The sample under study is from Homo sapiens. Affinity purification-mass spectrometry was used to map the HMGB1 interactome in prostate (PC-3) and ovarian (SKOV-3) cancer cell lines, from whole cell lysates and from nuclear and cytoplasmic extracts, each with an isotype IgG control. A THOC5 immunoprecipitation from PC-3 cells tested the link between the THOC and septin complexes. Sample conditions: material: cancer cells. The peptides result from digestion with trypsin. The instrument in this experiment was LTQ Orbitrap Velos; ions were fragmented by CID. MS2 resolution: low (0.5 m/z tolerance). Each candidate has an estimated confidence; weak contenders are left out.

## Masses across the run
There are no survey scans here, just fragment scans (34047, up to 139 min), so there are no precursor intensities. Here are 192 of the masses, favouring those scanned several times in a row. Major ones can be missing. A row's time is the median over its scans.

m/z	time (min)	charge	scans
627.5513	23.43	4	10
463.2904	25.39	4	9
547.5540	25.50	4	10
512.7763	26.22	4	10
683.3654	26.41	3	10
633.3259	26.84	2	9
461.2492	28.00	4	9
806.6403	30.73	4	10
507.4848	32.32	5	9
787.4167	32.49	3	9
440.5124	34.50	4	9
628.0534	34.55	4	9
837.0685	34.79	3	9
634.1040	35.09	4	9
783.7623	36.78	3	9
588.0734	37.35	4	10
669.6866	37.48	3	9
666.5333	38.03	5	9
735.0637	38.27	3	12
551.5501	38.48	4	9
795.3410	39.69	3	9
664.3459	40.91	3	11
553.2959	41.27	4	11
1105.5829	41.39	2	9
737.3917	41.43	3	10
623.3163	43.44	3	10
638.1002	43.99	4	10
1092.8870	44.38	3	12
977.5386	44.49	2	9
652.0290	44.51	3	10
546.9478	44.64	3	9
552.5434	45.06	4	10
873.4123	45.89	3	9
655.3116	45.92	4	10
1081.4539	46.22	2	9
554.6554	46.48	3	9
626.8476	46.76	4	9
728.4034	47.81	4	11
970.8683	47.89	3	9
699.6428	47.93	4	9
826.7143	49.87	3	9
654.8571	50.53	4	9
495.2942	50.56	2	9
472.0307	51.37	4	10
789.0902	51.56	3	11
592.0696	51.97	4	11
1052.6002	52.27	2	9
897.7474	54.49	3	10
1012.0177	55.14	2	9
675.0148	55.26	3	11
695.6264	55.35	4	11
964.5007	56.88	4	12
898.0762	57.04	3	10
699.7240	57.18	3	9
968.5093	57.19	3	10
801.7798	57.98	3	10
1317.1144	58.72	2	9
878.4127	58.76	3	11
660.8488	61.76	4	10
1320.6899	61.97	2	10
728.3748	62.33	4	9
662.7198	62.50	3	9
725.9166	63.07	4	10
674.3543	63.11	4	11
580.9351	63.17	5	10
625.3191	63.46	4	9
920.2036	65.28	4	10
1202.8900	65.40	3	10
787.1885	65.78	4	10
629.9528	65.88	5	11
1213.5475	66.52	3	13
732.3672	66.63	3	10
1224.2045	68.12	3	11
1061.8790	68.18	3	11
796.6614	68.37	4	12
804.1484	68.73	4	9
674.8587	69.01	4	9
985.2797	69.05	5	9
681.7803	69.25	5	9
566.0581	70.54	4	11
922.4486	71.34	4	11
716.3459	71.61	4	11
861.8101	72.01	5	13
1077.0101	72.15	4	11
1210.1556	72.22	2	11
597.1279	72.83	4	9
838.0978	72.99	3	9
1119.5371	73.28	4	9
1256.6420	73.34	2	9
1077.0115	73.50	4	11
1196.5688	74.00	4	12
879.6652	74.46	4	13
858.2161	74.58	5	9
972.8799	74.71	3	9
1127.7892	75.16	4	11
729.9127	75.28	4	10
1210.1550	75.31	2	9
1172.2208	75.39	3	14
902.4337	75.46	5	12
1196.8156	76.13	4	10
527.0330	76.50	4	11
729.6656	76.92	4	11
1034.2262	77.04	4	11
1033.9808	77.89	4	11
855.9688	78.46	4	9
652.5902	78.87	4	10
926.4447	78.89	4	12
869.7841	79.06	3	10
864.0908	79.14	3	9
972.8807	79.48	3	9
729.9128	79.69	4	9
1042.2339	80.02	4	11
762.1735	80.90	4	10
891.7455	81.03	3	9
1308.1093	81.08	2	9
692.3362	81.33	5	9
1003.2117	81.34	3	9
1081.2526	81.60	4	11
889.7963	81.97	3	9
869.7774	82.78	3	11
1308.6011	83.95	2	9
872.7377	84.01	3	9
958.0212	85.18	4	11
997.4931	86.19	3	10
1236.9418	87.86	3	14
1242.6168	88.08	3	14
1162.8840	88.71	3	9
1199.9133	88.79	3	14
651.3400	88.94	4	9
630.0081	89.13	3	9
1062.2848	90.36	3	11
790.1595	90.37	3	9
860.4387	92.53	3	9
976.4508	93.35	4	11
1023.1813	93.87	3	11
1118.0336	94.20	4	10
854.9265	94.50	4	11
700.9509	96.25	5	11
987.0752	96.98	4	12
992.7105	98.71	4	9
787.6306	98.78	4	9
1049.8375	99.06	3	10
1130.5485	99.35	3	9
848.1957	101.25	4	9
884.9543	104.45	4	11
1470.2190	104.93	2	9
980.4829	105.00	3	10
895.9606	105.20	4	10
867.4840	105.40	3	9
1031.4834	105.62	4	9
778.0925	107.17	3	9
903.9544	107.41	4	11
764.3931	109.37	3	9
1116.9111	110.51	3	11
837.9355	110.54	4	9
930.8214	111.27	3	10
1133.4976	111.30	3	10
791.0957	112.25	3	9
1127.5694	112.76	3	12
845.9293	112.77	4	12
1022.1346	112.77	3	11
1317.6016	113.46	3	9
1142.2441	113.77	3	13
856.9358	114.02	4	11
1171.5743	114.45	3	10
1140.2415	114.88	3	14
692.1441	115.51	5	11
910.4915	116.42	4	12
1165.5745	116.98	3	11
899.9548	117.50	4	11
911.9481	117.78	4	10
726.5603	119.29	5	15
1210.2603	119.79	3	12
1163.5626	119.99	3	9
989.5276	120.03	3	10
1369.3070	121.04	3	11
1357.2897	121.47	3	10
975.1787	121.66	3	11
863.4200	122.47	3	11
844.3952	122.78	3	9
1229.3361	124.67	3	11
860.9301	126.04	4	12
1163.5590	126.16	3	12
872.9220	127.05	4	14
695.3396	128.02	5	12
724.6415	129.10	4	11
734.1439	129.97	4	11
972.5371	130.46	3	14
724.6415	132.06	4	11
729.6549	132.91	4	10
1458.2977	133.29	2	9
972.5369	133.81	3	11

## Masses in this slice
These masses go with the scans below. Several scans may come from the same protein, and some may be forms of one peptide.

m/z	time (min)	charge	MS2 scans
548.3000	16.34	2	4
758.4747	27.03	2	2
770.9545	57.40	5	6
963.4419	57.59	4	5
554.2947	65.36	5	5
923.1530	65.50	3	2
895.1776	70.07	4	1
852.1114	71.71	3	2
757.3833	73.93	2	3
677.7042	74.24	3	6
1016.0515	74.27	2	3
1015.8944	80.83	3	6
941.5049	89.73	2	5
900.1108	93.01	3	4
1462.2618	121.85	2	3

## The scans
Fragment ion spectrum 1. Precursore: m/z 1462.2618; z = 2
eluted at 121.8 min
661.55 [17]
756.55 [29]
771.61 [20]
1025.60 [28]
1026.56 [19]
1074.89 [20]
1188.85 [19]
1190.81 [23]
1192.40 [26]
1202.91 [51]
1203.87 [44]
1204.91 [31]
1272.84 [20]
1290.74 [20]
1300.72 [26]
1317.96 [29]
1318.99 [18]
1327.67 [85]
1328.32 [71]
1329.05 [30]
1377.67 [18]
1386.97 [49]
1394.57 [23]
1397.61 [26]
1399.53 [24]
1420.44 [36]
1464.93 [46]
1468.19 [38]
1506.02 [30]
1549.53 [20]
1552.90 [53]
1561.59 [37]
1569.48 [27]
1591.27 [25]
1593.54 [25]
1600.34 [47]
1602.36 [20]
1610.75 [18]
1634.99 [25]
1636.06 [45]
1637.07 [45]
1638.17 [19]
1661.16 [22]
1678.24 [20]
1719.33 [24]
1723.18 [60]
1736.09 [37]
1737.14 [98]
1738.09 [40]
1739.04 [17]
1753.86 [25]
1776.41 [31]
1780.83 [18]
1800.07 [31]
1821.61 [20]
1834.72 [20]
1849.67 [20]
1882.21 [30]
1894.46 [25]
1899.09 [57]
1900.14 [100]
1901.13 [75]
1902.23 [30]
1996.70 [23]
Matched peaks: 1327.67 -> y23++, 1899.09 -> y16, 1202.91 -> y11, 1203.87 -> y11 isotope, 1736.09 -> y15, 756.55 -> a8, 1317.96 -> y12, 1025.60 -> b10, 1300.72 -> y12-NH3, 1634.99 -> y14, 771.61 -> y7-H2O, 1272.84 -> b12-NH3, 1026.56 -> b10 isotope, 1188.85 -> b11, 1318.99 -> y12 isotope
Rank 1: GNVPSSELQIYTWMDATLKELTSLVK - tentative, 60%

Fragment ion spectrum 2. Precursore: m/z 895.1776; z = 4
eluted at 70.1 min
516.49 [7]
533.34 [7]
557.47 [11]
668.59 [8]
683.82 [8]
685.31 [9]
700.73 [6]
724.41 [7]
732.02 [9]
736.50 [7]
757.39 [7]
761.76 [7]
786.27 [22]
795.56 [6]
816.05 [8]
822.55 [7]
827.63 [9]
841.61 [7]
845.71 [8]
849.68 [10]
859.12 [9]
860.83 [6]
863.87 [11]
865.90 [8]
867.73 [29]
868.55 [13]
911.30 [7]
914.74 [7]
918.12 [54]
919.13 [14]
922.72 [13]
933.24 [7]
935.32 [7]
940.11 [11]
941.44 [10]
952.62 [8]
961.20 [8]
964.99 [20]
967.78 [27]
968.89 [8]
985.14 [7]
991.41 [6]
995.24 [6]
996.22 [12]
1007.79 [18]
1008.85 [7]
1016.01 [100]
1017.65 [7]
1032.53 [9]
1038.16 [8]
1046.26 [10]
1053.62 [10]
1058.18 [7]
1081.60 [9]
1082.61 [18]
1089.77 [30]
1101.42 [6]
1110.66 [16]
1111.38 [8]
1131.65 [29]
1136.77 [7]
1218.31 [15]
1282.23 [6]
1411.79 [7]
Matched peaks: 918.12 -> y16++, 1089.77 -> y19++, 867.73 -> y15++, 967.78 -> y17++, 964.99 -> b25+++, 1007.79 -> b26+++, 1110.66 -> b29+++, 1218.31 -> b21++, 922.72 -> b16++, 557.47 -> y5, 941.44 -> b24+++, 685.31 -> y6, 1032.53 -> b18++ or y18++, 757.39 -> y13++, 533.34 -> b5, 822.55 -> b14++, 1282.23 -> b22++
Rank 1: ANFSLPEKCDYMDEVTYGELEKEEAQPIVTK isolated at M+1 - fairly confident, 85%

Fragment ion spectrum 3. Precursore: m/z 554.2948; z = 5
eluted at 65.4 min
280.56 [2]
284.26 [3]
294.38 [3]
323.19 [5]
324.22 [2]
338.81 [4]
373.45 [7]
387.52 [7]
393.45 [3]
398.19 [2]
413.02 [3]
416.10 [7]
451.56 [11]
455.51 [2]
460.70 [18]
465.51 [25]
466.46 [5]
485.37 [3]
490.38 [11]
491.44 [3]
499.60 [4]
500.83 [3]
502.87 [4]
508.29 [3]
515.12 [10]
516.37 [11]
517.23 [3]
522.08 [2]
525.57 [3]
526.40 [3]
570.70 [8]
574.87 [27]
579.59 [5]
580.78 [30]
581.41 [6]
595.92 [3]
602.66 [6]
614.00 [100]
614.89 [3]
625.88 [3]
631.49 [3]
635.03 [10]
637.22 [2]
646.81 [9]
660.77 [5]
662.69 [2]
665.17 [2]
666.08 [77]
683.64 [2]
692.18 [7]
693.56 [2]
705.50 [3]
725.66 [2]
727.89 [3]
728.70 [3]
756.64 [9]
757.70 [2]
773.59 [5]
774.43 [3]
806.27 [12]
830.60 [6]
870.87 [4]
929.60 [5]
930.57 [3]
Matched peaks: 614.00 -> y15+++, 666.08 -> y17+++, 580.78 -> y14+++, 574.87 -> y14-H2O+++, 465.51 -> b8++, 806.27 -> y13++, 490.38 -> b4, 635.03 -> y10++, 515.12 -> b9++, 646.81 -> y16+++, 756.64 -> y12++, 830.60 -> b7, 929.60 -> b8, 491.44 -> b4 isotope, 930.57 -> b8 isotope
Rank 1: GRLYPWGVVEVENPEHNDFLKLR - confident, 99%

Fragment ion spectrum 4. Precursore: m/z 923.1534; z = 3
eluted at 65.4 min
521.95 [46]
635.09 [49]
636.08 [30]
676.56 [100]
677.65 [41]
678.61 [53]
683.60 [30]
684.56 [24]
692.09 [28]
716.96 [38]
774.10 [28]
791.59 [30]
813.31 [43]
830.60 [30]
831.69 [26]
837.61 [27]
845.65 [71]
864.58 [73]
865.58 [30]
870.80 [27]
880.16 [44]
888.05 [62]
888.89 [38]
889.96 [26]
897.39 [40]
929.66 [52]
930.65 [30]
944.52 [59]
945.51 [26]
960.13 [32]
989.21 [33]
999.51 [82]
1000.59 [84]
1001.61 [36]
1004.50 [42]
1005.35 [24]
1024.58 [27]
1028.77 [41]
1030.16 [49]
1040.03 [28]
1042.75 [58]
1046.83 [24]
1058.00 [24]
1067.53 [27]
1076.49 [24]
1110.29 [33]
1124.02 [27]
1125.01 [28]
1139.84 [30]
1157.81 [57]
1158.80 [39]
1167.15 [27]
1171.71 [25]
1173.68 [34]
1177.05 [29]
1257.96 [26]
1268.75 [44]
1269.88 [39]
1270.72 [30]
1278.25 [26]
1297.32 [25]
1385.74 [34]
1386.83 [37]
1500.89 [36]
Same neutral mass as scan 3, in a different charge state and at about the same time. Shared peaks include that scan's b7, b8 and y10++.
Matched peaks: 676.56 -> y5, 1042.75 -> y8, 1157.81 -> b10, 929.66 -> b8, 635.09 -> y10++, 521.95 -> y8++, 1268.75 -> y10, 677.65 -> y5 isotope, 1028.77 -> b9, 1158.80 -> b10 isotope, 1269.88 -> y10 isotope, 989.21 -> b17++, 930.65 -> b8 isotope, 1139.84 -> y19++ or b10-H2O, 830.60 -> b7, 791.59 -> y6, 1177.05 -> b20++, 692.09 -> y11++, 870.80 -> y14++, 1297.32 -> b22++, 1171.71 -> y9, 1046.83 -> b18++
Rank 1: GRLYPWGVVEVENPEHNDFLKLR - confident, 99%

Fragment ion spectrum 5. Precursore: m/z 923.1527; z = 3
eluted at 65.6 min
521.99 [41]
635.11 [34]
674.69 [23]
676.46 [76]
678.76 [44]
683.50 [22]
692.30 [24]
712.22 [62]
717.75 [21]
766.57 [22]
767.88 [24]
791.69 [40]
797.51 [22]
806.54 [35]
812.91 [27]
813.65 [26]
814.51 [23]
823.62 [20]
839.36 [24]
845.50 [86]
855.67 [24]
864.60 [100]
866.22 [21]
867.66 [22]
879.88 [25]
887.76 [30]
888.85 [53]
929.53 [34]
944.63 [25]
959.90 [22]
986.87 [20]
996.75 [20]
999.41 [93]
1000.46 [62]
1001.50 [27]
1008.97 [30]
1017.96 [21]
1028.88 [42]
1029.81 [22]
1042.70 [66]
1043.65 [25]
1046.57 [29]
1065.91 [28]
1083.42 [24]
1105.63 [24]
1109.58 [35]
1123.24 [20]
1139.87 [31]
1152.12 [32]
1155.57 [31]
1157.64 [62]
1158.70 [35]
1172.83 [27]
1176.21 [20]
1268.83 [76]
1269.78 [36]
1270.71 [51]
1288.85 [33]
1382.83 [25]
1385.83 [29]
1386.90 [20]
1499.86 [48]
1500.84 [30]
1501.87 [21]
The same precursor as scan 4 and at about the same time. The peaks in common include scan 4's b10, b18++, y5, y6, y8, y8++, y10 and y10++.
Matched peaks: 676.46 -> y5, 1268.83 -> y10, 1042.70 -> y8, 1157.64 -> b10, 1499.86 -> b13, 521.99 -> y8++, 791.69 -> y6, 1269.78 -> y10 isotope, 1158.70 -> b10 isotope, 929.53 -> b8, 635.11 -> y10++, 1139.87 -> y19++, 1500.84 -> b13 isotope, 1046.57 -> b18++, 1385.83 -> b12, 1043.65 -> y8 isotope, 1382.83 -> y11, 1386.90 -> b12 isotope
Rank 1: GRLYPWGVVEVENPEHNDFLKLR - fairly confident, 90%

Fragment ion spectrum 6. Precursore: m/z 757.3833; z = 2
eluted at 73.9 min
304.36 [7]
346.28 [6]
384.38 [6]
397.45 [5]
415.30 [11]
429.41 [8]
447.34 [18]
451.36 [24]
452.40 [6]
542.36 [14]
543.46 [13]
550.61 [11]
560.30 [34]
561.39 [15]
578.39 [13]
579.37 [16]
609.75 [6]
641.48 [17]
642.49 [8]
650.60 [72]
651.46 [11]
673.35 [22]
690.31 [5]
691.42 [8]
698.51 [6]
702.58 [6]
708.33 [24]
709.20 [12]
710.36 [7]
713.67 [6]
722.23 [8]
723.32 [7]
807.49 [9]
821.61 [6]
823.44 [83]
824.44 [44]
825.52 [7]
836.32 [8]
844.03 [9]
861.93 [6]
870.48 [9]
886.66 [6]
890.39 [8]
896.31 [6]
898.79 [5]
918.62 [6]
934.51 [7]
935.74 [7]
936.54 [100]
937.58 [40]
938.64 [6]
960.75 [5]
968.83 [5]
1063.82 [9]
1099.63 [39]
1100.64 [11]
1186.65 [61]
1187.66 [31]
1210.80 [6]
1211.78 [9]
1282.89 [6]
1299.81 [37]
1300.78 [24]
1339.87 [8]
Matched peaks: 936.54 -> y7, 823.44 -> y6, 650.60 -> y10++, 1186.65 -> y9, 824.44 -> y6 isotope, 937.58 -> y7 isotope, 1099.63 -> y8, 1299.81 -> y10, 560.30 -> b5-H2O, 1187.66 -> y9 isotope, 708.33 -> y5, 451.36 -> y3, 1300.78 -> y10 isotope, 641.48 -> y10-H2O++, 579.37 -> y4, 578.39 -> b5, 709.20 -> y5 isotope, 550.61 -> y8++, 1100.64 -> y8 isotope, 415.30 -> b4, 691.42 -> b6 or y5-NH3, 1339.87 -> b11, 304.36 -> y2, 1210.80 -> b10, 452.40 -> y3 isotope, 690.31 -> y5-H2O, 397.45 -> b4-H2O
Rank 1: TIISYIDEQFER - confident, 99%

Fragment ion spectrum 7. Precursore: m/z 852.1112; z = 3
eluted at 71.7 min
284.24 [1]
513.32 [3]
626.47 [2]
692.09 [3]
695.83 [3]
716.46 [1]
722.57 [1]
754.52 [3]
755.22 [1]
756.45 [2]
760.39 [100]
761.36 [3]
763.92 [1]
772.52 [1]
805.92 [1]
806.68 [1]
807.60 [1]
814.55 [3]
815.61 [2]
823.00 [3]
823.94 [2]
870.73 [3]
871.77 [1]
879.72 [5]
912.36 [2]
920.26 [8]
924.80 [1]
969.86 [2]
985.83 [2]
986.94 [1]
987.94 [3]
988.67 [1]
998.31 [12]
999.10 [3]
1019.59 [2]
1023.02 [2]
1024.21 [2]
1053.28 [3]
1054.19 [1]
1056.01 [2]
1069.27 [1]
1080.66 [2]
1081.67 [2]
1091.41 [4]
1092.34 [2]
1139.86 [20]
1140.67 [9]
Matched peaks: 760.39 -> y19+++, 1139.86 -> y19++, 998.31 -> y17++, 920.26 -> y15++, 1091.41 -> y18++, 814.55 -> y20+++, 870.73 -> y14++, 692.09 -> y11++, 969.86 -> y16++
Rank 1: LYPWGVVEVENPEHNDFLKLR - fairly confident, 90%

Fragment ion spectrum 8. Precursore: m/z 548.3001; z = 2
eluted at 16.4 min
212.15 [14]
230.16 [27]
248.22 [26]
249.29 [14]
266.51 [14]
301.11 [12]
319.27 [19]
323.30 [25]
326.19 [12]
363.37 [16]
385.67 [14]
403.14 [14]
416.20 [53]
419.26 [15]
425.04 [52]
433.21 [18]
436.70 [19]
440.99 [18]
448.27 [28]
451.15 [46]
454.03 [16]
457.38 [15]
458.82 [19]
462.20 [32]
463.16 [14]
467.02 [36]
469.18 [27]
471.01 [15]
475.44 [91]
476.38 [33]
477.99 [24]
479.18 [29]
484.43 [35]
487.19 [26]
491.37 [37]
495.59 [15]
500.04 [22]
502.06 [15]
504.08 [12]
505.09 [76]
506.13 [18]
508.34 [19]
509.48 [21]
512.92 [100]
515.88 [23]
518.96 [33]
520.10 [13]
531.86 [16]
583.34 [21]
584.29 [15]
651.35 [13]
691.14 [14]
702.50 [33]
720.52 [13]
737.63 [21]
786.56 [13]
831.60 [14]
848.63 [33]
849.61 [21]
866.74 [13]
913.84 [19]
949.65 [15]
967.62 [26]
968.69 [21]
Matched peaks: 475.44 -> b8++ or y8-H2O++, 425.04 -> b7++ or y7-H2O++, 484.43 -> y8++, 848.63 -> b7, 230.16 -> b2, 248.22 -> y2, 967.62 -> y8, 737.63 -> y6, 849.61 -> b7 isotope, 583.34 -> b5, 949.65 -> b8, 212.15 -> b2-H2O, 720.52 -> b6 or y6-NH3
Rank 1: KTESHHKTK - confident, 99%

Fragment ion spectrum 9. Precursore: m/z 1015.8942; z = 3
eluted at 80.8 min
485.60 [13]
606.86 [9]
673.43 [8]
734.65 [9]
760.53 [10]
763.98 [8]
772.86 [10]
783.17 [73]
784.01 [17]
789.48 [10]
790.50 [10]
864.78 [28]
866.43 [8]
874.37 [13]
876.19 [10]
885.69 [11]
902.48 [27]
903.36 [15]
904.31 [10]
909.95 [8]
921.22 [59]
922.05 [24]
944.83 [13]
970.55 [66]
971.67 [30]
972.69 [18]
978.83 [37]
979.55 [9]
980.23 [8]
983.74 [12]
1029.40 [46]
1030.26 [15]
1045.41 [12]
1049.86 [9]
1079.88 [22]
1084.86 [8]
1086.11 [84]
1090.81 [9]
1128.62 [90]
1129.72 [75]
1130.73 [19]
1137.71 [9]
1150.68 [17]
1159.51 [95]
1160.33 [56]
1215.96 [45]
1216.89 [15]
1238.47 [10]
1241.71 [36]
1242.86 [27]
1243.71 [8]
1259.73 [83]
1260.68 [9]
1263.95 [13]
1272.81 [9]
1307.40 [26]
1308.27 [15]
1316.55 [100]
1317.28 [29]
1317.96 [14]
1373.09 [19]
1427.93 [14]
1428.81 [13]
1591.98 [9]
Matched peaks: 1316.55 -> y23++, 1159.51 -> y20++, 783.17 -> y14++, 970.55 -> y9, 921.22 -> y16++, 1029.40 -> y18++, 1215.96 -> y21++, 978.83 -> y17++, 971.67 -> y9 isotope, 864.78 -> y15++, 1373.09 -> y24++, 734.65 -> y13++
Rank 1: STLINSLFLTDLYPERVIPGAAEKIER - confident, 99%

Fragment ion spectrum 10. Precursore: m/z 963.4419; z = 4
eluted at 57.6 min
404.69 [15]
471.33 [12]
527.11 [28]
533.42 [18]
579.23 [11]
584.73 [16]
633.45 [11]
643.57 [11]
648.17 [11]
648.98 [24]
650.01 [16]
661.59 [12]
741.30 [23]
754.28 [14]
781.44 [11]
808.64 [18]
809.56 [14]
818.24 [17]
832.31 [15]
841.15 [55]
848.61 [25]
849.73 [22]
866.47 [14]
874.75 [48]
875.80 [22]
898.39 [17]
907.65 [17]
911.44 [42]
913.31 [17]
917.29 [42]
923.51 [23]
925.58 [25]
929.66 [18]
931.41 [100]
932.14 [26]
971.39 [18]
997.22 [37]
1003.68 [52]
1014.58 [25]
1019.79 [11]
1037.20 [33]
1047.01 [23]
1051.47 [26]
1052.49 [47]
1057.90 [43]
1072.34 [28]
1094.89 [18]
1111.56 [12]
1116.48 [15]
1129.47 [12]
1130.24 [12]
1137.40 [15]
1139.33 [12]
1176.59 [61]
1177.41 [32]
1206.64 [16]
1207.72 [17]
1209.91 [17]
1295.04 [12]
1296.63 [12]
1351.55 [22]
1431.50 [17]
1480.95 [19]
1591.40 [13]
Matched peaks: 931.41 -> b15++, 841.15 -> y14-H3PO4++, 1003.68 -> y17-H3PO4++, 874.75 -> b14++, 1052.49 -> y8, 1037.20 -> b17++, 648.98 -> y10++, 923.51 -> y7, 1047.01 -> y25+++, 533.42 -> y4, 898.39 -> y15-H3PO4++, 1206.64 -> b10, 1137.40 -> b19++, 404.69 -> y6++, 1296.63 -> y10, 471.33 -> b4, 661.59 -> y5
Rank 1: ILDEIEEHNIKIYHLPDAES[Phospho]DEDEDFKEQTR - fairly confident, 90%

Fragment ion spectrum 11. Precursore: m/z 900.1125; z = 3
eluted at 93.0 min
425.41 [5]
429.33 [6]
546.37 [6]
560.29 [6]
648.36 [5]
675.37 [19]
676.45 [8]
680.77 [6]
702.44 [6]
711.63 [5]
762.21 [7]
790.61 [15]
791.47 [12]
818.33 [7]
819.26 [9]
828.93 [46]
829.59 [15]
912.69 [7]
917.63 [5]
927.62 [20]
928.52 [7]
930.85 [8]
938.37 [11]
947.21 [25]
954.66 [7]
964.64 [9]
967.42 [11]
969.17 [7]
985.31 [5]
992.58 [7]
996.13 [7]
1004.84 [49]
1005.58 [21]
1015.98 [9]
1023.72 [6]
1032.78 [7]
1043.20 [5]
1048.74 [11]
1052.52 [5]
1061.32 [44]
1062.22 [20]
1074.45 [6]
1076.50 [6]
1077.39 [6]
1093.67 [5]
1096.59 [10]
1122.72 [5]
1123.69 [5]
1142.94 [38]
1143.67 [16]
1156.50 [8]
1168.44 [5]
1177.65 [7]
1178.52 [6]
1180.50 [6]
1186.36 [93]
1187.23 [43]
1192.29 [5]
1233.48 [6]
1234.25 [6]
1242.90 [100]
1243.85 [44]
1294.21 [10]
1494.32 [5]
Matched peaks: 1242.90 -> y20++, 1186.36 -> y19++, 1004.84 -> y16++, 828.93 -> y20+++, 1061.32 -> y17++, 1142.94 -> y18++, 947.21 -> y15++, 927.62 -> y8, 675.37 -> y6, 790.61 -> y7, 938.37 -> y15-H2O++, 676.45 -> y6 isotope, 928.52 -> y8 isotope, 680.77 -> y11++, 1023.72 -> y9-NH3, 917.63 -> b8-H2O
Rank 1: TIISYIDEQFERYLHDESGLNR - confident, 99%

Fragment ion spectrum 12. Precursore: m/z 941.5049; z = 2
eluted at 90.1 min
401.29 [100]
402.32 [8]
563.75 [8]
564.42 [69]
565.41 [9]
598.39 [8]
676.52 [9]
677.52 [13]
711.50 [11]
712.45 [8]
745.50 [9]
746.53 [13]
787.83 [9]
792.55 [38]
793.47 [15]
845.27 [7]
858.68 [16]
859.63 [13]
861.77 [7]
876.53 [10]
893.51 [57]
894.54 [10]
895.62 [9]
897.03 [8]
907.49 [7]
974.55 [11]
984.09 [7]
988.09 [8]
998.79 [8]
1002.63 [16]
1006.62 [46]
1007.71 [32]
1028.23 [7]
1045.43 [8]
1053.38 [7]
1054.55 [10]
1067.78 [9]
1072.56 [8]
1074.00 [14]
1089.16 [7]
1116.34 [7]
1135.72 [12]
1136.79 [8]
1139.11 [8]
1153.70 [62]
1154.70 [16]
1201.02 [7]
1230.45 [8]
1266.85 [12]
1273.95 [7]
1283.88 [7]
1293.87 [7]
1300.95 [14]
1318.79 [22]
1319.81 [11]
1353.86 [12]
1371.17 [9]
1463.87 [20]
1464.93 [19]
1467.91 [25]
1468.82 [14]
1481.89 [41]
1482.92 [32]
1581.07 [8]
Matched peaks: 401.29 -> y3, 564.42 -> y4, 1153.70 -> y9, 893.51 -> y7, 1006.62 -> y8, 1481.89 -> b13, 792.55 -> y6, 1007.71 -> y8 isotope, 1482.92 -> b13 isotope, 1467.91 -> y12, 1318.79 -> b12, 1463.87 -> b13-H2O, 1154.70 -> y9 isotope, 858.68 -> b8-H2O, 793.47 -> y6 isotope, 1468.82 -> y12 isotope, 677.52 -> y5, 1353.86 -> y11, 1266.85 -> y10, 1135.72 -> y9-H2O, 1319.81 -> b12 isotope, 711.50 -> b7-H2O, 876.53 -> b8 or y7-NH3, 894.54 -> y7 isotope, 565.41 -> y4 isotope, 1581.07 -> y13, 1136.79 -> y9-H2O isotope, 598.39 -> b6-H2O, 402.32 -> y3 isotope
Rank 1: STLINSLFLTDLYPER - confident, 99%

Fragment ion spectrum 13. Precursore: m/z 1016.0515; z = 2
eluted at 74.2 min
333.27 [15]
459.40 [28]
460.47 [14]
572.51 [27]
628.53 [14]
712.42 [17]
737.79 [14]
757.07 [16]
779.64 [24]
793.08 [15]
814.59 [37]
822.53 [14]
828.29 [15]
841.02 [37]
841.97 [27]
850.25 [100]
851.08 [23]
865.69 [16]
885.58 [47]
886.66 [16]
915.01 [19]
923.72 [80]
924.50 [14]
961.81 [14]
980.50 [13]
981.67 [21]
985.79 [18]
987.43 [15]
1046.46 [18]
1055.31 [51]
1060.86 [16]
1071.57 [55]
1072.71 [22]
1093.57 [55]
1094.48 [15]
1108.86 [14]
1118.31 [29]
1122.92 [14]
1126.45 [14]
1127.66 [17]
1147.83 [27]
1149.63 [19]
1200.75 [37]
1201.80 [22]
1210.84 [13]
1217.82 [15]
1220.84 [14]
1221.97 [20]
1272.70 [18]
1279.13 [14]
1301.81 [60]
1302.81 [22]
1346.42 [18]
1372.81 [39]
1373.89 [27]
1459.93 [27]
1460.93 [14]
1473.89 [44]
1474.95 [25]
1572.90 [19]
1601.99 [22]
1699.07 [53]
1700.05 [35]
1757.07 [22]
Matched peaks: 850.25 -> y15++, 923.72 -> y16++, 1301.81 -> y11, 1071.57 -> y9, 1699.07 -> y15, 885.58 -> y8, 1473.89 -> y13, 1372.81 -> y12, 814.59 -> y7, 1200.75 -> y10, 841.02 -> y15-H2O++, 1700.05 -> y15 isotope, 459.40 -> y4, 1459.93 -> b13, 1373.89 -> y12 isotope, 572.51 -> y5, 1474.95 -> y13 isotope, 1757.07 -> b16, 1072.71 -> y9 isotope, 1201.80 -> y10 isotope, 1601.99 -> y14, 1302.81 -> y11 isotope, 1572.90 -> b14, 712.42 -> b7-H2O, 886.66 -> y8 isotope, 1217.82 -> b11, 333.27 -> b3, 1460.93 -> b13 isotope, 822.53 -> b15++
Rank 1: GKFPQTATEWAEILALQK - confident, 99%

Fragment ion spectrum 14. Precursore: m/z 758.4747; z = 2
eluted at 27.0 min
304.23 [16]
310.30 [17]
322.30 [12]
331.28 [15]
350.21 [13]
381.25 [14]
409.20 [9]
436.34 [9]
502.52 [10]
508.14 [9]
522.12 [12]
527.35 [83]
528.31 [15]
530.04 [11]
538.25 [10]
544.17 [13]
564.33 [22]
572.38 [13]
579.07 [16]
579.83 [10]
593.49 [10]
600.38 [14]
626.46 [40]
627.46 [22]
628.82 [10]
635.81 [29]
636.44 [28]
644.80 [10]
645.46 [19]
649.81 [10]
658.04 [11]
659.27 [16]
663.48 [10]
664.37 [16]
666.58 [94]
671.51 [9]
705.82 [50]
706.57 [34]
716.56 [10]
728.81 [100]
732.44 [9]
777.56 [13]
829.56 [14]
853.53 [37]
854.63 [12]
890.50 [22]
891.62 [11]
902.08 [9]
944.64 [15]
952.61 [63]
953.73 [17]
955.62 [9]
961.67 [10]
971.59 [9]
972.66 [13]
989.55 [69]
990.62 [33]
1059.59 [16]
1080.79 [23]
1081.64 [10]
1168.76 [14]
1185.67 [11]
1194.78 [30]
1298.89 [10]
Matched peaks: 666.58 -> y12++, 527.35 -> y5, 989.55 -> b9, 952.61 -> y9, 626.46 -> y6, 853.53 -> y8, 990.62 -> b9 isotope, 1194.78 -> y11, 1080.79 -> y10, 564.33 -> b5, 890.50 -> b8, 645.46 -> b6-H2O, 953.73 -> y9 isotope, 304.23 -> b3-H2O, 528.31 -> y5 isotope, 331.28 -> y3, 1168.76 -> b11-NH3, 777.56 -> b7, 972.66 -> b9-NH3, 854.63 -> y8 isotope, 322.30 -> b3, 891.62 -> b8 isotope, 1185.67 -> b11, 1081.64 -> y10 isotope, 663.48 -> b6, 1298.89 -> b12, 436.34 -> b4, 971.59 -> b9-H2O
Rank 1: AIHNKVNIVPVIAK - confident, 99%

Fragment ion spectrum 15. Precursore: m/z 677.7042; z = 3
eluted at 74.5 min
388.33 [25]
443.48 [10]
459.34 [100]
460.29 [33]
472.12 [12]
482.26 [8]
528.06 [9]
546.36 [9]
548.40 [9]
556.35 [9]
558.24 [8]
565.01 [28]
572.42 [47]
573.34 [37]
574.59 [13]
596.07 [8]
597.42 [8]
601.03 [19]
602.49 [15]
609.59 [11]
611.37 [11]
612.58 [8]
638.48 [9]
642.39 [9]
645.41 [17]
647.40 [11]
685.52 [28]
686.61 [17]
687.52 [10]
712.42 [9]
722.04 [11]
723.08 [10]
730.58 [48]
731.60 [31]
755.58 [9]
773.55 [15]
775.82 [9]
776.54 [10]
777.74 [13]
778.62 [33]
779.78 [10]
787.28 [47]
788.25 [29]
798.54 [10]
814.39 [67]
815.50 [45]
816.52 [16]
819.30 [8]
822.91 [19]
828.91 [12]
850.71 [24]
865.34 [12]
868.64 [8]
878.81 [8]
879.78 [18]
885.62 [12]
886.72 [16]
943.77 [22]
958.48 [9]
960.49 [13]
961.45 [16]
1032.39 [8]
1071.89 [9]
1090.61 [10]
Same neutral mass as scan 13, at another charge and at about the same time. The peaks in common include scan 13's y4, y5 and y8.
Matched peaks: 459.34 -> y4, 814.39 -> y7 or b8-NH3, 730.58 -> b13++, 572.42 -> y5, 787.28 -> b14++, 460.29 -> y4 isotope, 685.52 -> y6, 388.33 -> y3, 960.49 -> b9, 885.62 -> y8, 609.59 -> b11++, 443.48 -> y8++, 642.39 -> b6-NH3 or y11-H2O++, 712.42 -> b7-H2O
Rank 1: GKFPQTATEWAEILALQK - confident, 99%

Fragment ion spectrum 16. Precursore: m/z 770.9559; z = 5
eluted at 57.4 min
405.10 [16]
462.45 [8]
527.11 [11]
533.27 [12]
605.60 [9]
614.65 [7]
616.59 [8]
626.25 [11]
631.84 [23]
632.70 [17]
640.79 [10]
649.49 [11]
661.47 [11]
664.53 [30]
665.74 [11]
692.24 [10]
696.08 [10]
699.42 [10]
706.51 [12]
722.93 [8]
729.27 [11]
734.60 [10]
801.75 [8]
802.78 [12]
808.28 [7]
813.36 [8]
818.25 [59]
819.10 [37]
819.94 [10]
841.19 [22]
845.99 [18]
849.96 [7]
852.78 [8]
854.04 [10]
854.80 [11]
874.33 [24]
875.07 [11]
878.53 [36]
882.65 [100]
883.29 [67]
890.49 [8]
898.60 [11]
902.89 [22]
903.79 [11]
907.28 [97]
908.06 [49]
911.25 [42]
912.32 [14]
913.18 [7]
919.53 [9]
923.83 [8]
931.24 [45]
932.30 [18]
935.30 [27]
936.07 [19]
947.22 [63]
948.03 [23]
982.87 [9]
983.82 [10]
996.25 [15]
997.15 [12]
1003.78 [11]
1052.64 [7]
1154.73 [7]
Same neutral mass as scan 10, at another charge and at about the same time. Shared peaks include that scan's b15++, y4 and y5.
Matched peaks: 882.65 -> y21+++, 947.22 -> y15++ or y16-H3PO4++, 931.24 -> b15++, 664.53 -> y16+++, 996.25 -> y16++, 706.51 -> y11++, 533.27 -> y4, 898.60 -> y15-H3PO4++, 661.47 -> y5, 462.45 -> y7++, 849.96 -> y21-H3PO4+++
Rank 1: ILDEIEEHNIKIYHLPDAES[Phospho]DEDEDFKEQTR - leaning, 70%; else ILDEIEEHNIKIY[Phospho]HLPDAESDEDEDFKEQTR - doubtful, 5%
Localization is not certain.

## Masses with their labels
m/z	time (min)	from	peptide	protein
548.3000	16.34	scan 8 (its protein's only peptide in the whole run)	KTESHHKTK	H2AC14 (rests on one peptide)
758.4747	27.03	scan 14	AIHNKVNIVPVIAK	SEPTIN2
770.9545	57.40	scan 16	ILDEIEEHNIKIYHLPDAES[Phospho]DEDEDFKEQTR (uncertain)	SEPTIN2, if the peptide is right
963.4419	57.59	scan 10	ILDEIEEHNIKIYHLPDAES[Phospho]DEDEDFKEQTR	SEPTIN2
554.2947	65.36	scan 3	GRLYPWGVVEVENPEHNDFLKLR	SEPTIN2
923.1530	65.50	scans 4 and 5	GRLYPWGVVEVENPEHNDFLKLR	SEPTIN2
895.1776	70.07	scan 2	ANFSLPEKCDYMDEVTYGELEKEEAQPIVTK isolated at M+1	HNRNPUL2
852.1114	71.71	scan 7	LYPWGVVEVENPEHNDFLKLR	SEPTIN2
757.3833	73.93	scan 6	TIISYIDEQFER	SEPTIN2
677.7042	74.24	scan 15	GKFPQTATEWAEILALQK	GRAMD1A
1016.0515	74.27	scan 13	GKFPQTATEWAEILALQK	GRAMD1A
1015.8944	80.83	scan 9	STLINSLFLTDLYPERVIPGAAEKIER	SEPTIN2
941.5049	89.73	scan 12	STLINSLFLTDLYPER	SEPTIN2
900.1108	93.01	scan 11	TIISYIDEQFERYLHDESGLNR	SEPTIN2
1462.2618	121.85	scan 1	GNVPSSELQIYTWMDATLKELTSLVK (uncertain)	SAP18 (or a close relative), if the peptide is right

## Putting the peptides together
- Scans 3, 4, 5, 6, 7, 9, 10, 11, 12 and 14: 8 peptides of Septin-2 (SEPTIN2, Q15019). These scans cover residues 51-77, 117-138, 170-183, 199-229 and 255-277 of its 361 residues. Scan 16 may belong here too.